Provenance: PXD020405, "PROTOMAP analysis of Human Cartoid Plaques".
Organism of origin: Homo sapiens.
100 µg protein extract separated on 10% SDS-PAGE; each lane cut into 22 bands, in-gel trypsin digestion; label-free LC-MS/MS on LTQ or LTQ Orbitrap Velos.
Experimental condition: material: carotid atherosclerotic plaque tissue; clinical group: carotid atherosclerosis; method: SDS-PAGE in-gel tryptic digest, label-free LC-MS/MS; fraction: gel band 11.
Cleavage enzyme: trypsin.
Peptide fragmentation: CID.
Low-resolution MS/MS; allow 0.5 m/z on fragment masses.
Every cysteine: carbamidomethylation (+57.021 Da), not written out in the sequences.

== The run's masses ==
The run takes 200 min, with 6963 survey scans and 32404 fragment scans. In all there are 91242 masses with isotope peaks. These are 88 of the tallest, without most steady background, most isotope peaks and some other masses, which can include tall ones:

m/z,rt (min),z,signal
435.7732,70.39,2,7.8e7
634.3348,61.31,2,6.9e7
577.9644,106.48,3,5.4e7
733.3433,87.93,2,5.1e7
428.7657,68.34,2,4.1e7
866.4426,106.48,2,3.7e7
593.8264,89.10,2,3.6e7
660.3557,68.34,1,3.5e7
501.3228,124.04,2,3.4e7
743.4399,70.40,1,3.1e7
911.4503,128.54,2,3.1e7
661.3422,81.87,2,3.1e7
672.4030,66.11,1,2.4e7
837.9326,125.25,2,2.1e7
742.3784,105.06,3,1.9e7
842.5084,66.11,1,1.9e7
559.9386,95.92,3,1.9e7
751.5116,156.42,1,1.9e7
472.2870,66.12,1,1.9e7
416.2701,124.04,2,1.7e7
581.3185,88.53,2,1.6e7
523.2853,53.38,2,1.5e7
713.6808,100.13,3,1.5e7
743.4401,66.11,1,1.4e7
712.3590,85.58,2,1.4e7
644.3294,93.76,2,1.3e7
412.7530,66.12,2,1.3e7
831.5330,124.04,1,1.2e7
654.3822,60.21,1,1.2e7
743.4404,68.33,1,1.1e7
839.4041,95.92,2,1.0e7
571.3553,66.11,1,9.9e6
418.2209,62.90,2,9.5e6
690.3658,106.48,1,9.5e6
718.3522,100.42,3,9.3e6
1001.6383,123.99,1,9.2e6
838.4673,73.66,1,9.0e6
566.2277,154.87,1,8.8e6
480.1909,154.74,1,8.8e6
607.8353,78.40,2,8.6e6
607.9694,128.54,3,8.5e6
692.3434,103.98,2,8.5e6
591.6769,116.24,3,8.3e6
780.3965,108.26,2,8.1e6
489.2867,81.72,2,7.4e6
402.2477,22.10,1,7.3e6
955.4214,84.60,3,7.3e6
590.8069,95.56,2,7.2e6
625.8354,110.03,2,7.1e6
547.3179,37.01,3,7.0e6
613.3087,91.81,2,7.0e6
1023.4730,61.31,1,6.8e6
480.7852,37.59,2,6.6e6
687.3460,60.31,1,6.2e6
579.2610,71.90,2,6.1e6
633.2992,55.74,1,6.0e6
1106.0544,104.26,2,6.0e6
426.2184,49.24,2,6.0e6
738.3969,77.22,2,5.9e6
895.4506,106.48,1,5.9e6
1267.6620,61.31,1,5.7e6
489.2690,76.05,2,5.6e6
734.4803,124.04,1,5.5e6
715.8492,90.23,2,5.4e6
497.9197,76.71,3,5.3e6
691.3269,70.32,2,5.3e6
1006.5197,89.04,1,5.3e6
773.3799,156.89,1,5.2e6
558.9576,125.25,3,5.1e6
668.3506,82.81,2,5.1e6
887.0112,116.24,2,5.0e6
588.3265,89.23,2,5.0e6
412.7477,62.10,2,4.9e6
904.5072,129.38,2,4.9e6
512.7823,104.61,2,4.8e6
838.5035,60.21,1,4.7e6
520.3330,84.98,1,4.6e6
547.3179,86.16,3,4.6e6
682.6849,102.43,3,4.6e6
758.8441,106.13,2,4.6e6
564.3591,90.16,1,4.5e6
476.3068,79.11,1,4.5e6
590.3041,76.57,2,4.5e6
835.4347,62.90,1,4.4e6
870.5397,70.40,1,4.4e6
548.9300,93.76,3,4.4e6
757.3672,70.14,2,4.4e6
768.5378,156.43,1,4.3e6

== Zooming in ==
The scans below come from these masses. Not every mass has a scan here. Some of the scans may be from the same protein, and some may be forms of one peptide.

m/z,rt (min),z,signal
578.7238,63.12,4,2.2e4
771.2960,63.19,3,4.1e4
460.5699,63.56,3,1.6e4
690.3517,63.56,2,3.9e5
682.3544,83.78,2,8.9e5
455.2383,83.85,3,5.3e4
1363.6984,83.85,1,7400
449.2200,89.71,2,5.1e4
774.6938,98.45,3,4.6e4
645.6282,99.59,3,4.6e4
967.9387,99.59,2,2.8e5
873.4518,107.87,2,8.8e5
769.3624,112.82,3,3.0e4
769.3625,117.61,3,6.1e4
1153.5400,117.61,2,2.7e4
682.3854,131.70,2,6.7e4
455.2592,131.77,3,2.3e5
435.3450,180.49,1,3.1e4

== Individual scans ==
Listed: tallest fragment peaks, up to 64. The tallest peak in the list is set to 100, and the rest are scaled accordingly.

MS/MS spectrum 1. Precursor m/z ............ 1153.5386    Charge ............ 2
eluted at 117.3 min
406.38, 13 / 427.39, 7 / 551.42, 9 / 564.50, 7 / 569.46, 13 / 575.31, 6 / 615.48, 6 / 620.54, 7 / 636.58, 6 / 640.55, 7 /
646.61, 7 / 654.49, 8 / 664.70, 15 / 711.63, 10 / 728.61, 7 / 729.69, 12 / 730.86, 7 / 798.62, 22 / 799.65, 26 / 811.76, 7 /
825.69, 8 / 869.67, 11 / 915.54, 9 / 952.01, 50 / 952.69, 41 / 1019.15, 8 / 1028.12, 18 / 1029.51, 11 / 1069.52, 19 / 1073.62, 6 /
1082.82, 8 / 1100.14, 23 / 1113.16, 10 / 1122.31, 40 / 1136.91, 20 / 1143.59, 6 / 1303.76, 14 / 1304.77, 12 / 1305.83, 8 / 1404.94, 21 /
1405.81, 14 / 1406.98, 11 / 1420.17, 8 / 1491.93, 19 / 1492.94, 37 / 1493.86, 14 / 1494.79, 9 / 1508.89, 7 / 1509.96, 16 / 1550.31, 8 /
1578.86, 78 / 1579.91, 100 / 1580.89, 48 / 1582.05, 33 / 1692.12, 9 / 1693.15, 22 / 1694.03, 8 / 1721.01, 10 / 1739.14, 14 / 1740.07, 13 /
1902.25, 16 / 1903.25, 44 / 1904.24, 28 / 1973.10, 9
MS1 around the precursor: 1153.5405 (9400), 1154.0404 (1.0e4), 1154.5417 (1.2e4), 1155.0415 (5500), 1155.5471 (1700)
Peak annotations: {"406.38": "y4", "569.46": "y5 +Y", "640.55": "y6 +A", "711.63": "y7 +A", "798.62": "y8 +S", "1143.59": "y11 +DMV", "1303.76": "y12 +C", "1404.94": "y13 +T", "1491.93": "y14 +S", "1578.86": "y15 +S", "1692.12": "y16 +I", "1902.25": "y18 +PL", "615.48": "b6", "728.61": "b7 +I", "1508.89": "b14", "551.42": "y5-18", "1304.77": "y12 isotope", "1405.81": "y13 isotope"}
What it could be:
1. VASM[+15.9949]PLISSTCDMVSAAYASTK	99%
Source protein: Perilipin-3 (PLIN3, O60664)

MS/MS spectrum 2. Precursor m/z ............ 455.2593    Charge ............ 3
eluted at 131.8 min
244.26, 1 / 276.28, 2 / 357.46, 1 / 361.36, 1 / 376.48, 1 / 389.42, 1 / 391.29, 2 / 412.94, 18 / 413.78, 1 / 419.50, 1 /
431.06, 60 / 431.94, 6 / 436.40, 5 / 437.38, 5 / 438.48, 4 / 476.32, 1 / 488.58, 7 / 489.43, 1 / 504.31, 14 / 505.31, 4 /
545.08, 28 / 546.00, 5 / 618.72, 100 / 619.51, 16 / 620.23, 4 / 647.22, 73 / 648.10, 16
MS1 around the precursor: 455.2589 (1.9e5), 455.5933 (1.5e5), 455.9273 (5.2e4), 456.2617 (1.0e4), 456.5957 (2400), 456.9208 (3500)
Peak annotations: {"488.58": "y8^2+", "545.08": "y9^2+ +L", "618.72": "y10^2+ +F", "412.94": "y10^3+", "647.22": "y11^2+ +G", "276.28": "b3 +AGF", "431.06": "y7^2+ or b8^2+", "504.31": "b5 or y4"}
What it could be:
1. AGFLDLKDFLPK	99%
Source protein: Talin-1 (TLN1, Q9Y490)

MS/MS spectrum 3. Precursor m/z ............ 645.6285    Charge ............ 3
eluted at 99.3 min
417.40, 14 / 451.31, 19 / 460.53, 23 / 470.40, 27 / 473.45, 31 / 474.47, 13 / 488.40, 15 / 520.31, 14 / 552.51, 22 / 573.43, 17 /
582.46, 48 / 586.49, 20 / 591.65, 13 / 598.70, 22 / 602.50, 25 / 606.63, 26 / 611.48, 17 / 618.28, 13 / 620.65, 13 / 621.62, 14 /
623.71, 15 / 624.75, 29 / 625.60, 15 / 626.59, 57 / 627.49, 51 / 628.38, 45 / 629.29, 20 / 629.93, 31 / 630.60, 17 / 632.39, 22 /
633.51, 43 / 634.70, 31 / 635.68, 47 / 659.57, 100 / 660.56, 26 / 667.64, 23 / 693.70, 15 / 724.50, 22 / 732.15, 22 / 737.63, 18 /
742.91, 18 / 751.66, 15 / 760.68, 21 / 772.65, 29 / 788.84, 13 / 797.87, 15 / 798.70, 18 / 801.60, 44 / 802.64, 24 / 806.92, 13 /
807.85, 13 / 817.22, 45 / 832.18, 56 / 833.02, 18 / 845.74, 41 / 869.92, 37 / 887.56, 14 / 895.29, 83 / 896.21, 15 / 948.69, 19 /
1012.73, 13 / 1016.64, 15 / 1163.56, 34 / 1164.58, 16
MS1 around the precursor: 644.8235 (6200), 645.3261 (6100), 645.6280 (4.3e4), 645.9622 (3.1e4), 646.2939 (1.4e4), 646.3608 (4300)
Peak annotations: {"473.45": "y5", "602.50": "y6 +E", "659.57": "y7 +G", "772.65": "y8 +L", "460.53": "y9^2+ +M[+15.9949]", "606.63": "y11^2+ +YE", "742.91": "y14^2+ +SGE", "451.31": "b4", "724.50": "b7 +SGE", "887.56": "b8 +Y", "1163.56": "b10 +EM[+15.9949]", "582.46": "b10^2+", "667.64": "b12^2+ +LG", "732.15": "b13^2+ +E", "760.68": "b14^2+ +G", "817.22": "b15^2+ +L", "845.74": "b16^2+ +G", "895.29": "b17^2+ +V", "520.31": "b5-18", "629.93": "b11-18^2+", "474.47": "y5 isotope", "660.56": "y7 isotope", "1164.58": "b10 isotope"}
What it could be:
1. TGYESGEYEM[+15.9949]LGEGLGVK	99%
Source protein: Dynactin subunit 2 (DCTN2, Q13561)

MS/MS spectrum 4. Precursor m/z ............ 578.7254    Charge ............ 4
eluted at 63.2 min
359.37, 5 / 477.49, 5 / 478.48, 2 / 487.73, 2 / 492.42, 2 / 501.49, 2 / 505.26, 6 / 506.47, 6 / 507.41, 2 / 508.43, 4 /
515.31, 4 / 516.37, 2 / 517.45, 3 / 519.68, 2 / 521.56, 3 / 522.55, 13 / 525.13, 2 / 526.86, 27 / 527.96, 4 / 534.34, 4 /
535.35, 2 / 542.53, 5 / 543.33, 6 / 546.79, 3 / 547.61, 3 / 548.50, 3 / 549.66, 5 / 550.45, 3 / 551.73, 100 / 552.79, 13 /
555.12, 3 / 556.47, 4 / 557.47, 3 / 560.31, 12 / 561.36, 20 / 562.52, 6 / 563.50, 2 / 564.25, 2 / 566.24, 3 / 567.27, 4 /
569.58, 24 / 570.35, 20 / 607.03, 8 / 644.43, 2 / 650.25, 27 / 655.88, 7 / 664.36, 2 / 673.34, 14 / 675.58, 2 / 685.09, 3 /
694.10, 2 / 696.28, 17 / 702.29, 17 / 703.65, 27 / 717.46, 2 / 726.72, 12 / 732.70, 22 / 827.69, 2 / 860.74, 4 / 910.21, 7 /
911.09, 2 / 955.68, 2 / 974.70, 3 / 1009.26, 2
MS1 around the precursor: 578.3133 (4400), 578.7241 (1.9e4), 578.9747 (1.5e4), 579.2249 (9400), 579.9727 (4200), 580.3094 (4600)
Peak annotations: {"650.25": "y6", "703.65": "b18^3+", "702.29": "b6-17"}
What it could be:
1. NSWGHHDCSHEEDAGVECSV	85%
Source protein: Macrophage receptor MARCO (MARCO, Q9UEW3)

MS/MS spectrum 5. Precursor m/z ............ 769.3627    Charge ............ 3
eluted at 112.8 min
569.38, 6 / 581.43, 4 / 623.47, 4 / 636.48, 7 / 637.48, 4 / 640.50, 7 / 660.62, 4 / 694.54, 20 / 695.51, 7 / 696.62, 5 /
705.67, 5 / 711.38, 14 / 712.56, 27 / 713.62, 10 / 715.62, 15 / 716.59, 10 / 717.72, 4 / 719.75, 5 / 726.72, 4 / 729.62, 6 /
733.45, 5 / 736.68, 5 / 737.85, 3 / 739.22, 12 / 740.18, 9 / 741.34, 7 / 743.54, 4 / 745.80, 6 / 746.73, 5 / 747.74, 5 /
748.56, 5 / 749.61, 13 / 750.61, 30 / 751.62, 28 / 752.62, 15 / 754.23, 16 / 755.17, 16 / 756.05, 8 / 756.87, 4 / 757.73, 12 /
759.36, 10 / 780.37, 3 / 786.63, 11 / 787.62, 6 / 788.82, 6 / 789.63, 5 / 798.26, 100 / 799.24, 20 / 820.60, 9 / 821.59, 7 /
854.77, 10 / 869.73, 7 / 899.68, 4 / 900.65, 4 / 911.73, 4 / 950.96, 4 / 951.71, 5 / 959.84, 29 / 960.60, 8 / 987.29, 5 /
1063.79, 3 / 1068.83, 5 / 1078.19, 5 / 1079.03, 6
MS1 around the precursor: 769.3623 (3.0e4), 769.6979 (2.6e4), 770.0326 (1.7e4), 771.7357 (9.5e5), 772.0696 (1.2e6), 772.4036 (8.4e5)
Peak annotations: {"569.38": "y5", "711.38": "y7 +AA", "754.23": "y14^2+", "854.77": "y16^2+ +IS", "959.84": "y18^2+ +PL", "712.56": "b7", "755.17": "b14^2+", "713.62": "b7 isotope"}
What it could be:
1. VASMPLISSTCDM[+15.9949]VSAAYASTK	90%
Source protein: Perilipin-3 (PLIN3, O60664)

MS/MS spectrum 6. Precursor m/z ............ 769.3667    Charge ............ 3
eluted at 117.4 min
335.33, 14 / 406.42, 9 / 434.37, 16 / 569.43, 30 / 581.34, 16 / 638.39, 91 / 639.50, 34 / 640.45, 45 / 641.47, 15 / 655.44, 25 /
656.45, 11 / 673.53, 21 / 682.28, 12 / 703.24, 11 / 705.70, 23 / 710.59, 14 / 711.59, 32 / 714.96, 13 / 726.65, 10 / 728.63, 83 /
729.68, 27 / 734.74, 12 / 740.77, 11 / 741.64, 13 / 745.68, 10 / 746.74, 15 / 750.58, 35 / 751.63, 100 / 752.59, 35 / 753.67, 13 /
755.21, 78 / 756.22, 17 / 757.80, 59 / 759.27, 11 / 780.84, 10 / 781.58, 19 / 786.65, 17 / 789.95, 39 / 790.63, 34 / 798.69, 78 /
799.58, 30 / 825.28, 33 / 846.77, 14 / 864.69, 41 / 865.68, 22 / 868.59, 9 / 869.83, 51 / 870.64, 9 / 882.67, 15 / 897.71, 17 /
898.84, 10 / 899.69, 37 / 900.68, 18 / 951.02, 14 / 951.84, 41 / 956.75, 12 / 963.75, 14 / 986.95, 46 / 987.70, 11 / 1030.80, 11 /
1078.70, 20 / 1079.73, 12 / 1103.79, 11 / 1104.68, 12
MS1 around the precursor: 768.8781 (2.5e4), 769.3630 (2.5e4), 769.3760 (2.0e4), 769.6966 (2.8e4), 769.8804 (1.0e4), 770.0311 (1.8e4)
Same precursor as scan 5, but 5 min later. A modification may sit on another residue here, which would move the fragments between the two sites. Recurring here: that scan's b14^2+, y5 and y7.
Peak annotations: {"335.33": "y3 +STK", "406.42": "y4 +A", "569.43": "y5 +Y", "640.45": "y6 +A", "711.59": "y7 +A", "897.71": "y9 +VS", "703.24": "y13^2+", "746.74": "y14^2+ +S", "789.95": "y15^2+ +S", "846.77": "y16^2+ +I", "951.84": "y18^2+ +PL", "728.63": "b7", "705.70": "b13^2+", "755.21": "b14^2+ +V", "869.83": "b17^2+ +SAA", "951.02": "b18^2+ +Y", "986.95": "b19^2+ +A", "710.59": "b7-18", "825.28": "b16-18^2+", "798.69": "b15^2+ or y8", "641.47": "y6 isotope", "729.68": "b7 isotope", "898.84": "y9 isotope"}
What it could be:
1. VASM[+15.9949]PLISSTCDMVSAAYASTK	95%
2. VASMPLISSTCDM[+15.9949]VSAAYASTK	5%
The peaks do not settle the modification site.
Source protein: Perilipin-3 (PLIN3, O60664)

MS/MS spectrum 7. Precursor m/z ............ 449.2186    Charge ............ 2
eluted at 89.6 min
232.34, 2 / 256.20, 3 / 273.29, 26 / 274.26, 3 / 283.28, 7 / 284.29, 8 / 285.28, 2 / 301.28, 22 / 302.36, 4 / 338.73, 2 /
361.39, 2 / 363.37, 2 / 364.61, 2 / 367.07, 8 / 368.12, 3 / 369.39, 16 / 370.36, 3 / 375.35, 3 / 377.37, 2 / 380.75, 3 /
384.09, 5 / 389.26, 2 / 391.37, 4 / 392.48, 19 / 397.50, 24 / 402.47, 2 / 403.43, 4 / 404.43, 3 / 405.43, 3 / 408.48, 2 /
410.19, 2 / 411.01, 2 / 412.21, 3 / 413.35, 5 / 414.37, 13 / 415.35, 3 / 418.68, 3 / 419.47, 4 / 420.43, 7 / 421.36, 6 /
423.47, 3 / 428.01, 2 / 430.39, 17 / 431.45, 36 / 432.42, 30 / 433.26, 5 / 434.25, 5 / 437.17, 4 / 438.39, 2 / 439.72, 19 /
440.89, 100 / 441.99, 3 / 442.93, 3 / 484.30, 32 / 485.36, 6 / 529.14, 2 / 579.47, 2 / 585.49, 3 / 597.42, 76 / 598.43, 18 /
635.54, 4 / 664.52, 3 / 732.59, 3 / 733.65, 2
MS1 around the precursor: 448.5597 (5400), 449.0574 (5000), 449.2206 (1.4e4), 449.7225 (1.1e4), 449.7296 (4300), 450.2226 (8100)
Peak annotations: {"232.34": "y2 +GR", "369.39": "y3 +H", "484.30": "y4 +D", "597.42": "y5 +L", "392.48": "y6^2+ +W", "301.28": "b2 +NW", "414.37": "b3 +L", "579.47": "y5-18", "283.28": "b2-18", "284.29": "b2-17", "273.29": "a2", "370.36": "y3 isotope", "415.35": "b3 isotope", "485.36": "y4 isotope", "598.43": "y5 isotope"}
What it could be:
1. NWLDHGR	95%
Source protein: Talin-1 (TLN1, Q9Y490)

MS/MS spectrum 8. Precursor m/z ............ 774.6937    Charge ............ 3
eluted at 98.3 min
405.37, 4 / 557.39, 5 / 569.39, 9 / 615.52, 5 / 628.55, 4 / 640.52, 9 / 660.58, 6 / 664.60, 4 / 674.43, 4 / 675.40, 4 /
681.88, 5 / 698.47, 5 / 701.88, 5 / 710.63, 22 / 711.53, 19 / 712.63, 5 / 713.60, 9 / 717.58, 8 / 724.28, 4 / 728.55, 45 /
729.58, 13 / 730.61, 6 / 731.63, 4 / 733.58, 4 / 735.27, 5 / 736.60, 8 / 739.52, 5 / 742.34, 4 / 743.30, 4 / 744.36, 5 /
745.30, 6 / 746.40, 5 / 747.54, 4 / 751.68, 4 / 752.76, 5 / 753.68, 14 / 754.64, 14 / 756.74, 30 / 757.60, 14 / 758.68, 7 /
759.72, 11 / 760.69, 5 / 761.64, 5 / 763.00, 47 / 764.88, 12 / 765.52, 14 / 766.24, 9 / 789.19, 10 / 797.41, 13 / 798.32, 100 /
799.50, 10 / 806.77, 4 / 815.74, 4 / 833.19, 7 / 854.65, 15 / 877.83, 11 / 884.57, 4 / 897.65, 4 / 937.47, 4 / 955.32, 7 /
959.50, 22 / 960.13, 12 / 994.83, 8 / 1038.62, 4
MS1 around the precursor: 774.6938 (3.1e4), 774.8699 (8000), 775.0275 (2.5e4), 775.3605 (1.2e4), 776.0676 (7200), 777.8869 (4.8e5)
Relative to scan 6, this peptide measures about 15.98 Da heavier. The peaks in common include scan 6's b7, y5, y6, y7 and y9. Shifted by that mass, divided by the ion's charge: scan 6's b13^2+ to 713.60, b14^2+ to 763.00, b17^2+ to 877.83, y14^2+ to 754.64, y15^2+ to 798.32.
Peak annotations: {"569.39": "y5", "640.52": "y6 +A", "711.53": "y7 +A", "897.65": "y9 +VS", "660.58": "y12^2+ +CDM[+15.9949]", "754.64": "y14^2+ +ST", "798.32": "y15^2+ +S", "854.65": "y16^2+ +I", "405.37": "b4", "615.52": "b6 +PL", "728.55": "b7 +I", "713.60": "b13^2+", "763.00": "b14^2+ +V", "877.83": "b17^2+ +SAA", "789.19": "y15-18^2+", "884.57": "b9-18", "712.63": "y7 isotope", "729.58": "b7 isotope"}
What it could be:
1. VASM[+15.9949]PLISSTCDM[+15.9949]VSAAYASTK	99%
Source protein: Perilipin-3 (PLIN3, O60664)

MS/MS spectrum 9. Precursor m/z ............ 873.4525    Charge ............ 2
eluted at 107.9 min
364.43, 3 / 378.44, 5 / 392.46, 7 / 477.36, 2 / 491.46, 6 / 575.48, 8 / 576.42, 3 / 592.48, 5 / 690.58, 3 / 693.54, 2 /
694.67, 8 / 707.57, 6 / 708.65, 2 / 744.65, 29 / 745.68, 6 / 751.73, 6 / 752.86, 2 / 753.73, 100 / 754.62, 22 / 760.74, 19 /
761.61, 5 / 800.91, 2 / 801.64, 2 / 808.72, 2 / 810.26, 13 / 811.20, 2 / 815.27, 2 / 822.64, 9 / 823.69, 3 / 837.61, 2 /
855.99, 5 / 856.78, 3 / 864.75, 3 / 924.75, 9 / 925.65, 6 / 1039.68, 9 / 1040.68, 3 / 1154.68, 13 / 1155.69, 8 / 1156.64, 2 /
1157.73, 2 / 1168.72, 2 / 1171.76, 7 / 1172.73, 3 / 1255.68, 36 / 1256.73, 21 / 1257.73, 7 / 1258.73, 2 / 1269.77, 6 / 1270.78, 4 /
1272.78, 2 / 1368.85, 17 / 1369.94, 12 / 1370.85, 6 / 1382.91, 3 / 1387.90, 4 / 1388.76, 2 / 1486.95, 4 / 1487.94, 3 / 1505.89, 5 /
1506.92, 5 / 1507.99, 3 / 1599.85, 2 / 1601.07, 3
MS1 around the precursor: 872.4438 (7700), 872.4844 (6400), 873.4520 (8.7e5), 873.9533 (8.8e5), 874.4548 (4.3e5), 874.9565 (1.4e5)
Peak annotations: {"1171.76": "y10", "1272.78": "y11 +T", "575.48": "b6", "1599.85": "b15", "1039.68": "y9-18", "1154.68": "y10-17", "1255.68": "y11-17", "1368.85": "y12-17", "576.42": "b6 isotope", "1155.69": "y10-17 isotope", "1172.73": "y10 isotope", "1256.73": "y11-17 isotope", "1369.94": "y12-17 isotope"}
What it could be:
1. SN[+0.9840]ASLTNNQNLIQSLK	25%
Source protein: Nucleoprotein TPR (TPR, P12270), if the peptide is right

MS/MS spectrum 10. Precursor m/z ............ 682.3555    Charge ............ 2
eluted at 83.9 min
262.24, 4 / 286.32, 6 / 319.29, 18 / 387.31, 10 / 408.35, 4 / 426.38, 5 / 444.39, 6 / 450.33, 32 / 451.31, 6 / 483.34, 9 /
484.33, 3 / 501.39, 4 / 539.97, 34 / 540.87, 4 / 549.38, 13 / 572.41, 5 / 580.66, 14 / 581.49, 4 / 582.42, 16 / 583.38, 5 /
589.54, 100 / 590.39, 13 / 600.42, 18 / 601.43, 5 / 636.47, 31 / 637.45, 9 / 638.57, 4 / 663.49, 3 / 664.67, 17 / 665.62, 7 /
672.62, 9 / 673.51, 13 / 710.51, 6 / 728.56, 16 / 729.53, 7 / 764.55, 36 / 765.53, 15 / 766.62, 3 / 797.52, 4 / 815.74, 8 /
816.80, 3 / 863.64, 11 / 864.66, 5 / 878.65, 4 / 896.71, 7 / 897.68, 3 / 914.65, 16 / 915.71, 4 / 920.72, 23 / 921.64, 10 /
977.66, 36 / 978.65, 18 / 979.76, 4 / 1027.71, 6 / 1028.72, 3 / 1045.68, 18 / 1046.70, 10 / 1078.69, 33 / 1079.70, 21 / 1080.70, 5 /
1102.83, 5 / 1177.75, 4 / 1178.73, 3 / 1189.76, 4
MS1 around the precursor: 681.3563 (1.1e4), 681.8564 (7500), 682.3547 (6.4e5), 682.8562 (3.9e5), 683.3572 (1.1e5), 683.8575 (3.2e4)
Peak annotations: {"262.24": "y2 +SR", "319.29": "y3 +G", "450.33": "y4 +M", "549.38": "y5 +V", "636.47": "y6 +S", "764.55": "y7 +Q", "863.64": "y8 +V", "920.72": "y9 +G", "977.66": "y10 +G", "1078.69": "y11 +T", "539.97": "y11^2+", "1177.75": "y12 +V", "589.54": "y12^2+", "286.32": "b3 +SVV", "387.31": "b4 +T", "444.39": "b5 +G", "501.39": "b6 +G", "600.42": "b7 +V", "728.56": "b8 +Q", "914.65": "b10 +SV", "1045.68": "b11 +M", "1102.83": "b12 +G", "1189.76": "b13 +S", "580.66": "y12-18^2+", "426.38": "b5-18", "483.34": "b6-18", "582.42": "b7-18", "710.51": "b8-18", "797.52": "b9-18", "896.71": "b10-18", "1027.71": "b11-18", "673.51": "precursor-18^2+", "451.31": "y4 isotope", "484.33": "b6-18 isotope", "583.38": "b7-18 isotope", "601.43": "b7 isotope", "637.45": "y6 isotope", "729.53": "b8 isotope", "765.53": "y7 isotope", "864.66": "y8 isotope", "915.71": "b10 isotope", "921.64": "y9 isotope", "978.65": "y10 isotope", "1046.70": "b11 isotope", "1079.70": "y11 isotope", "1178.73": "y12 isotope"}
What it could be:
1. SVVTGGVQSVMGSR	99%
Source protein: Perilipin-3 (PLIN3, O60664)

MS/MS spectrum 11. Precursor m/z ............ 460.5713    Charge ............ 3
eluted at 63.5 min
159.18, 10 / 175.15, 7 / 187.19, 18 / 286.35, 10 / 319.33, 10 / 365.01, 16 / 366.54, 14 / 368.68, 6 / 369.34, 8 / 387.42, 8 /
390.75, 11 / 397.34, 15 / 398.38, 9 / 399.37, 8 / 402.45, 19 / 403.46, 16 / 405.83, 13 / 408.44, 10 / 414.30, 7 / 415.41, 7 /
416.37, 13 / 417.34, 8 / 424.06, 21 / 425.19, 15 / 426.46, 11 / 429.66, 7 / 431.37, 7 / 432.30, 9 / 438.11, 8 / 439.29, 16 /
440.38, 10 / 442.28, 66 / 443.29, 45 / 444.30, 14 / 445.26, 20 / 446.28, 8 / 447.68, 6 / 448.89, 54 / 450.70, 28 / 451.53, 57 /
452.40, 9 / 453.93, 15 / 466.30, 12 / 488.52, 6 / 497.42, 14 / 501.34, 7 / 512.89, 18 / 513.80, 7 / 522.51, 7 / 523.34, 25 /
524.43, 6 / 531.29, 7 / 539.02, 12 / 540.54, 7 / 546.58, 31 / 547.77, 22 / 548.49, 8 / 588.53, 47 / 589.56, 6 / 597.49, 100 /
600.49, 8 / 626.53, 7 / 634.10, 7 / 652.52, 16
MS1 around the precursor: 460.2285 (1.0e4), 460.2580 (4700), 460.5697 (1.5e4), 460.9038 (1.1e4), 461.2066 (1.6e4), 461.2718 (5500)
Compared with scan 10, this peptide measures about 16.00 Da heavier. The peaks in common include scan 10's b3, b4, b6, b7 and y3. Moved by the same mass, divided by the ion's charge: that scan's y4 to 466.30, y6 to 652.52, y12^2+ to 597.49.
Peak annotations: {"175.15": "y1 +R", "319.33": "y3 +GS", "466.30": "y4 +M[+15.9949]", "652.52": "y6 +SV", "390.75": "y7^2+ +Q", "497.42": "y10^2+ +GGV", "597.49": "y12^2+ +VT", "187.19": "b2 +SV", "286.35": "b3 +V", "387.42": "b4 +T", "501.34": "b6 +GG", "600.49": "b7 +V", "365.01": "b8^2+ +Q", "408.44": "b9^2+ +S", "531.29": "b11^2+ +VM[+15.9949]", "369.34": "b4-18", "448.89": "b10-18^2+", "159.18": "a2"}
What it could be:
1. SVVTGGVQSVM[+15.9949]GSR	99%
Source protein: Perilipin-3 (PLIN3, O60664)

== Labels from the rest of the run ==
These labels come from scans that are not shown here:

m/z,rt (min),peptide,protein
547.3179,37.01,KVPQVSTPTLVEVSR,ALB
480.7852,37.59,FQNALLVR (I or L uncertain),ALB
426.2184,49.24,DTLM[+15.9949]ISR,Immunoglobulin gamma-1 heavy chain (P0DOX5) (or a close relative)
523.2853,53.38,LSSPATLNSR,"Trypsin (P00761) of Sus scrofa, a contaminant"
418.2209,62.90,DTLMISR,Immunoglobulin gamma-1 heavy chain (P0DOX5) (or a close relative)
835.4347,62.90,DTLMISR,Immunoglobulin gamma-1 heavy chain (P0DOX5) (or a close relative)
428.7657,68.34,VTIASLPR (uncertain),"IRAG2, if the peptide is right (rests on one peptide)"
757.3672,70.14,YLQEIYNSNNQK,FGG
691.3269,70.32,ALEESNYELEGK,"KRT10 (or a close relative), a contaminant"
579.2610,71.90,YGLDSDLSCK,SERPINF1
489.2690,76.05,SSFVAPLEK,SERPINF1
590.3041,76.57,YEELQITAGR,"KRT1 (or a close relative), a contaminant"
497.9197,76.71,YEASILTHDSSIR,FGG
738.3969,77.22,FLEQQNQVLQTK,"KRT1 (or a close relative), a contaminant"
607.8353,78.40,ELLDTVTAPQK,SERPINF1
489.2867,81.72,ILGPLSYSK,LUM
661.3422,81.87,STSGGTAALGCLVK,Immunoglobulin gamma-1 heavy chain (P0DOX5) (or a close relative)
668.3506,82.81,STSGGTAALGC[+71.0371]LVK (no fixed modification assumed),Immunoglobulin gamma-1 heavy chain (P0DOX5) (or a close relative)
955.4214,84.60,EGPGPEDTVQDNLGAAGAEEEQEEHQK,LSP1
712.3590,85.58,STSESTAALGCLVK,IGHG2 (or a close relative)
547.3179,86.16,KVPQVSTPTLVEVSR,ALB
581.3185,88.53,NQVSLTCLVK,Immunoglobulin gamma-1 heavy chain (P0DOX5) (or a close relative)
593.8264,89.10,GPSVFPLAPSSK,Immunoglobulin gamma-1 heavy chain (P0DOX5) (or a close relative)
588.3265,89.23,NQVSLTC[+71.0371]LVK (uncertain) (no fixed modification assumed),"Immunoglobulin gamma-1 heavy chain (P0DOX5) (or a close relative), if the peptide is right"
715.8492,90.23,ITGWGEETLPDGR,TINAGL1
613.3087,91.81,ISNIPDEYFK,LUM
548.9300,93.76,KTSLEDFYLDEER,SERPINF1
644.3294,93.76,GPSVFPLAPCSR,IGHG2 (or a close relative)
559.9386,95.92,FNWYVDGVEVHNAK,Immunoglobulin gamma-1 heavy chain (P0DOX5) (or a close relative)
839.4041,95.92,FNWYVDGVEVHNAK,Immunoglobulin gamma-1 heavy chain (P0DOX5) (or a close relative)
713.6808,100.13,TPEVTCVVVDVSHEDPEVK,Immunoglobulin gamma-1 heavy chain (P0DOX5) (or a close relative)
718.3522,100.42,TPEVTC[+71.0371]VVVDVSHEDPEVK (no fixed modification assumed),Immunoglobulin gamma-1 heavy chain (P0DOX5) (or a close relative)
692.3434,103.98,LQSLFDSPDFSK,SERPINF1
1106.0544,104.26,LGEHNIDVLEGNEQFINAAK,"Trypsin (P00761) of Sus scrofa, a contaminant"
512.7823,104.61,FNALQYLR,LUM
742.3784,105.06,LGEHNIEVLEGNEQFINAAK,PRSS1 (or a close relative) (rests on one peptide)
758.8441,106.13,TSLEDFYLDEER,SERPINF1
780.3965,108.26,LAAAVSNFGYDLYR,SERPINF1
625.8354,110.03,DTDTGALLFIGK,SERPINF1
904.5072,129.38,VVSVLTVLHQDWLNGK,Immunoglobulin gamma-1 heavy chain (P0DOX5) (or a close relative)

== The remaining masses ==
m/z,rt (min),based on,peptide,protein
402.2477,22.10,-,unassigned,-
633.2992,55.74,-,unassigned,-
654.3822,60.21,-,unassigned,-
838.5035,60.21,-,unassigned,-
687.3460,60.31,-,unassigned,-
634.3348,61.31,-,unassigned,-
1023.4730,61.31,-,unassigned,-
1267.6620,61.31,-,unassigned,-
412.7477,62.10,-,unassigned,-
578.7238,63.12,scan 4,NSWGHHDCSHEEDAGVECSV,MARCO
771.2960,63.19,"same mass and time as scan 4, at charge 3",NSWGHHDCSHEEDAGVECSV,MARCO
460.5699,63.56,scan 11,SVVTGGVQSVM[+15.9949]GSR,PLIN3
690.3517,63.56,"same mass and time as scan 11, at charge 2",SVVTGGVQSVM[+15.9949]GSR,PLIN3
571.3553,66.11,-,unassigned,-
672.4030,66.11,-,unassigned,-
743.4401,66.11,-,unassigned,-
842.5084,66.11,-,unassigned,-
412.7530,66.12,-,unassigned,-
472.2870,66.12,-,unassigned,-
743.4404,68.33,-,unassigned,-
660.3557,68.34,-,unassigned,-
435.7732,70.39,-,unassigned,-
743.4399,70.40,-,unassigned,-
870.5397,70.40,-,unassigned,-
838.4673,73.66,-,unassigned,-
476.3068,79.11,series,"probably an ethoxylated polymer, in a series with steps of C2H4O",-
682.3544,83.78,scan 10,SVVTGGVQSVMGSR,PLIN3
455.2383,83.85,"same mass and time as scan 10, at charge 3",SVVTGGVQSVMGSR,PLIN3
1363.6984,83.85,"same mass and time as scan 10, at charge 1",SVVTGGVQSVMGSR,PLIN3
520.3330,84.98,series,"probably an ethoxylated polymer, in a series with steps of C2H4O",-
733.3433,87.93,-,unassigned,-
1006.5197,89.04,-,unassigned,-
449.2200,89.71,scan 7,NWLDHGR,TLN1
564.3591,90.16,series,"probably an ethoxylated polymer, in a series with steps of C2H4O",-
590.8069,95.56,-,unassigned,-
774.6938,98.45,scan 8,VASM[+15.9949]PLISSTCDM[+15.9949]VSAAYASTK,PLIN3
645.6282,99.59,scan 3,TGYESGEYEM[+15.9949]LGEGLGVK,DCTN2
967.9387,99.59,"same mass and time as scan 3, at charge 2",TGYESGEYEM[+15.9949]LGEGLGVK,DCTN2
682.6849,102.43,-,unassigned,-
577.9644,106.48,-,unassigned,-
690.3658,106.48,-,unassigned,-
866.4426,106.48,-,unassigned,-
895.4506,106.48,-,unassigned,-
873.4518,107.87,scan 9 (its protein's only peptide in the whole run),SN[+0.9840]ASLTNNQNLIQSLK (only a guess),"TPR, if the peptide is right (rests on one peptide)"
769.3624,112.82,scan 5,VASMPLISSTCDM[+15.9949]VSAAYASTK,PLIN3
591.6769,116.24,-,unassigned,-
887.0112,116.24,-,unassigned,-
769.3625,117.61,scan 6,VASM[+15.9949]PLISSTCDMVSAAYASTK (site uncertain),PLIN3
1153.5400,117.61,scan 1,VASM[+15.9949]PLISSTCDMVSAAYASTK,PLIN3
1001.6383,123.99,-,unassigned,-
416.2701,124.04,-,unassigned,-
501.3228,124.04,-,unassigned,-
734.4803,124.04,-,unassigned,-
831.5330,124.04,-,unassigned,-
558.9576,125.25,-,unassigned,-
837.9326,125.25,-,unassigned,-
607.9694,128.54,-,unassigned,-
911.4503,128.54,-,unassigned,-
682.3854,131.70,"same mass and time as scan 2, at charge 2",AGFLDLKDFLPK,TLN1
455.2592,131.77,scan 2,AGFLDLKDFLPK,TLN1
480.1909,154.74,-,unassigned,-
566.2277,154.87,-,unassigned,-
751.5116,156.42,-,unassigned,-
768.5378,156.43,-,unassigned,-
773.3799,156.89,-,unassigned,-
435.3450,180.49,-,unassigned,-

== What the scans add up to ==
- Scans 1, 5, 6, 8, 10 and 11: 2 peptides of Perilipin-3 (PLIN3, O60664). These scans cover residues 29-50 and 167-180 of its 434 residues.
- Scans 2 and 7: 2 peptides of Talin-1 (TLN1, Q9Y490). These scans cover residues 172-178 and 257-268 of its 2541 residues.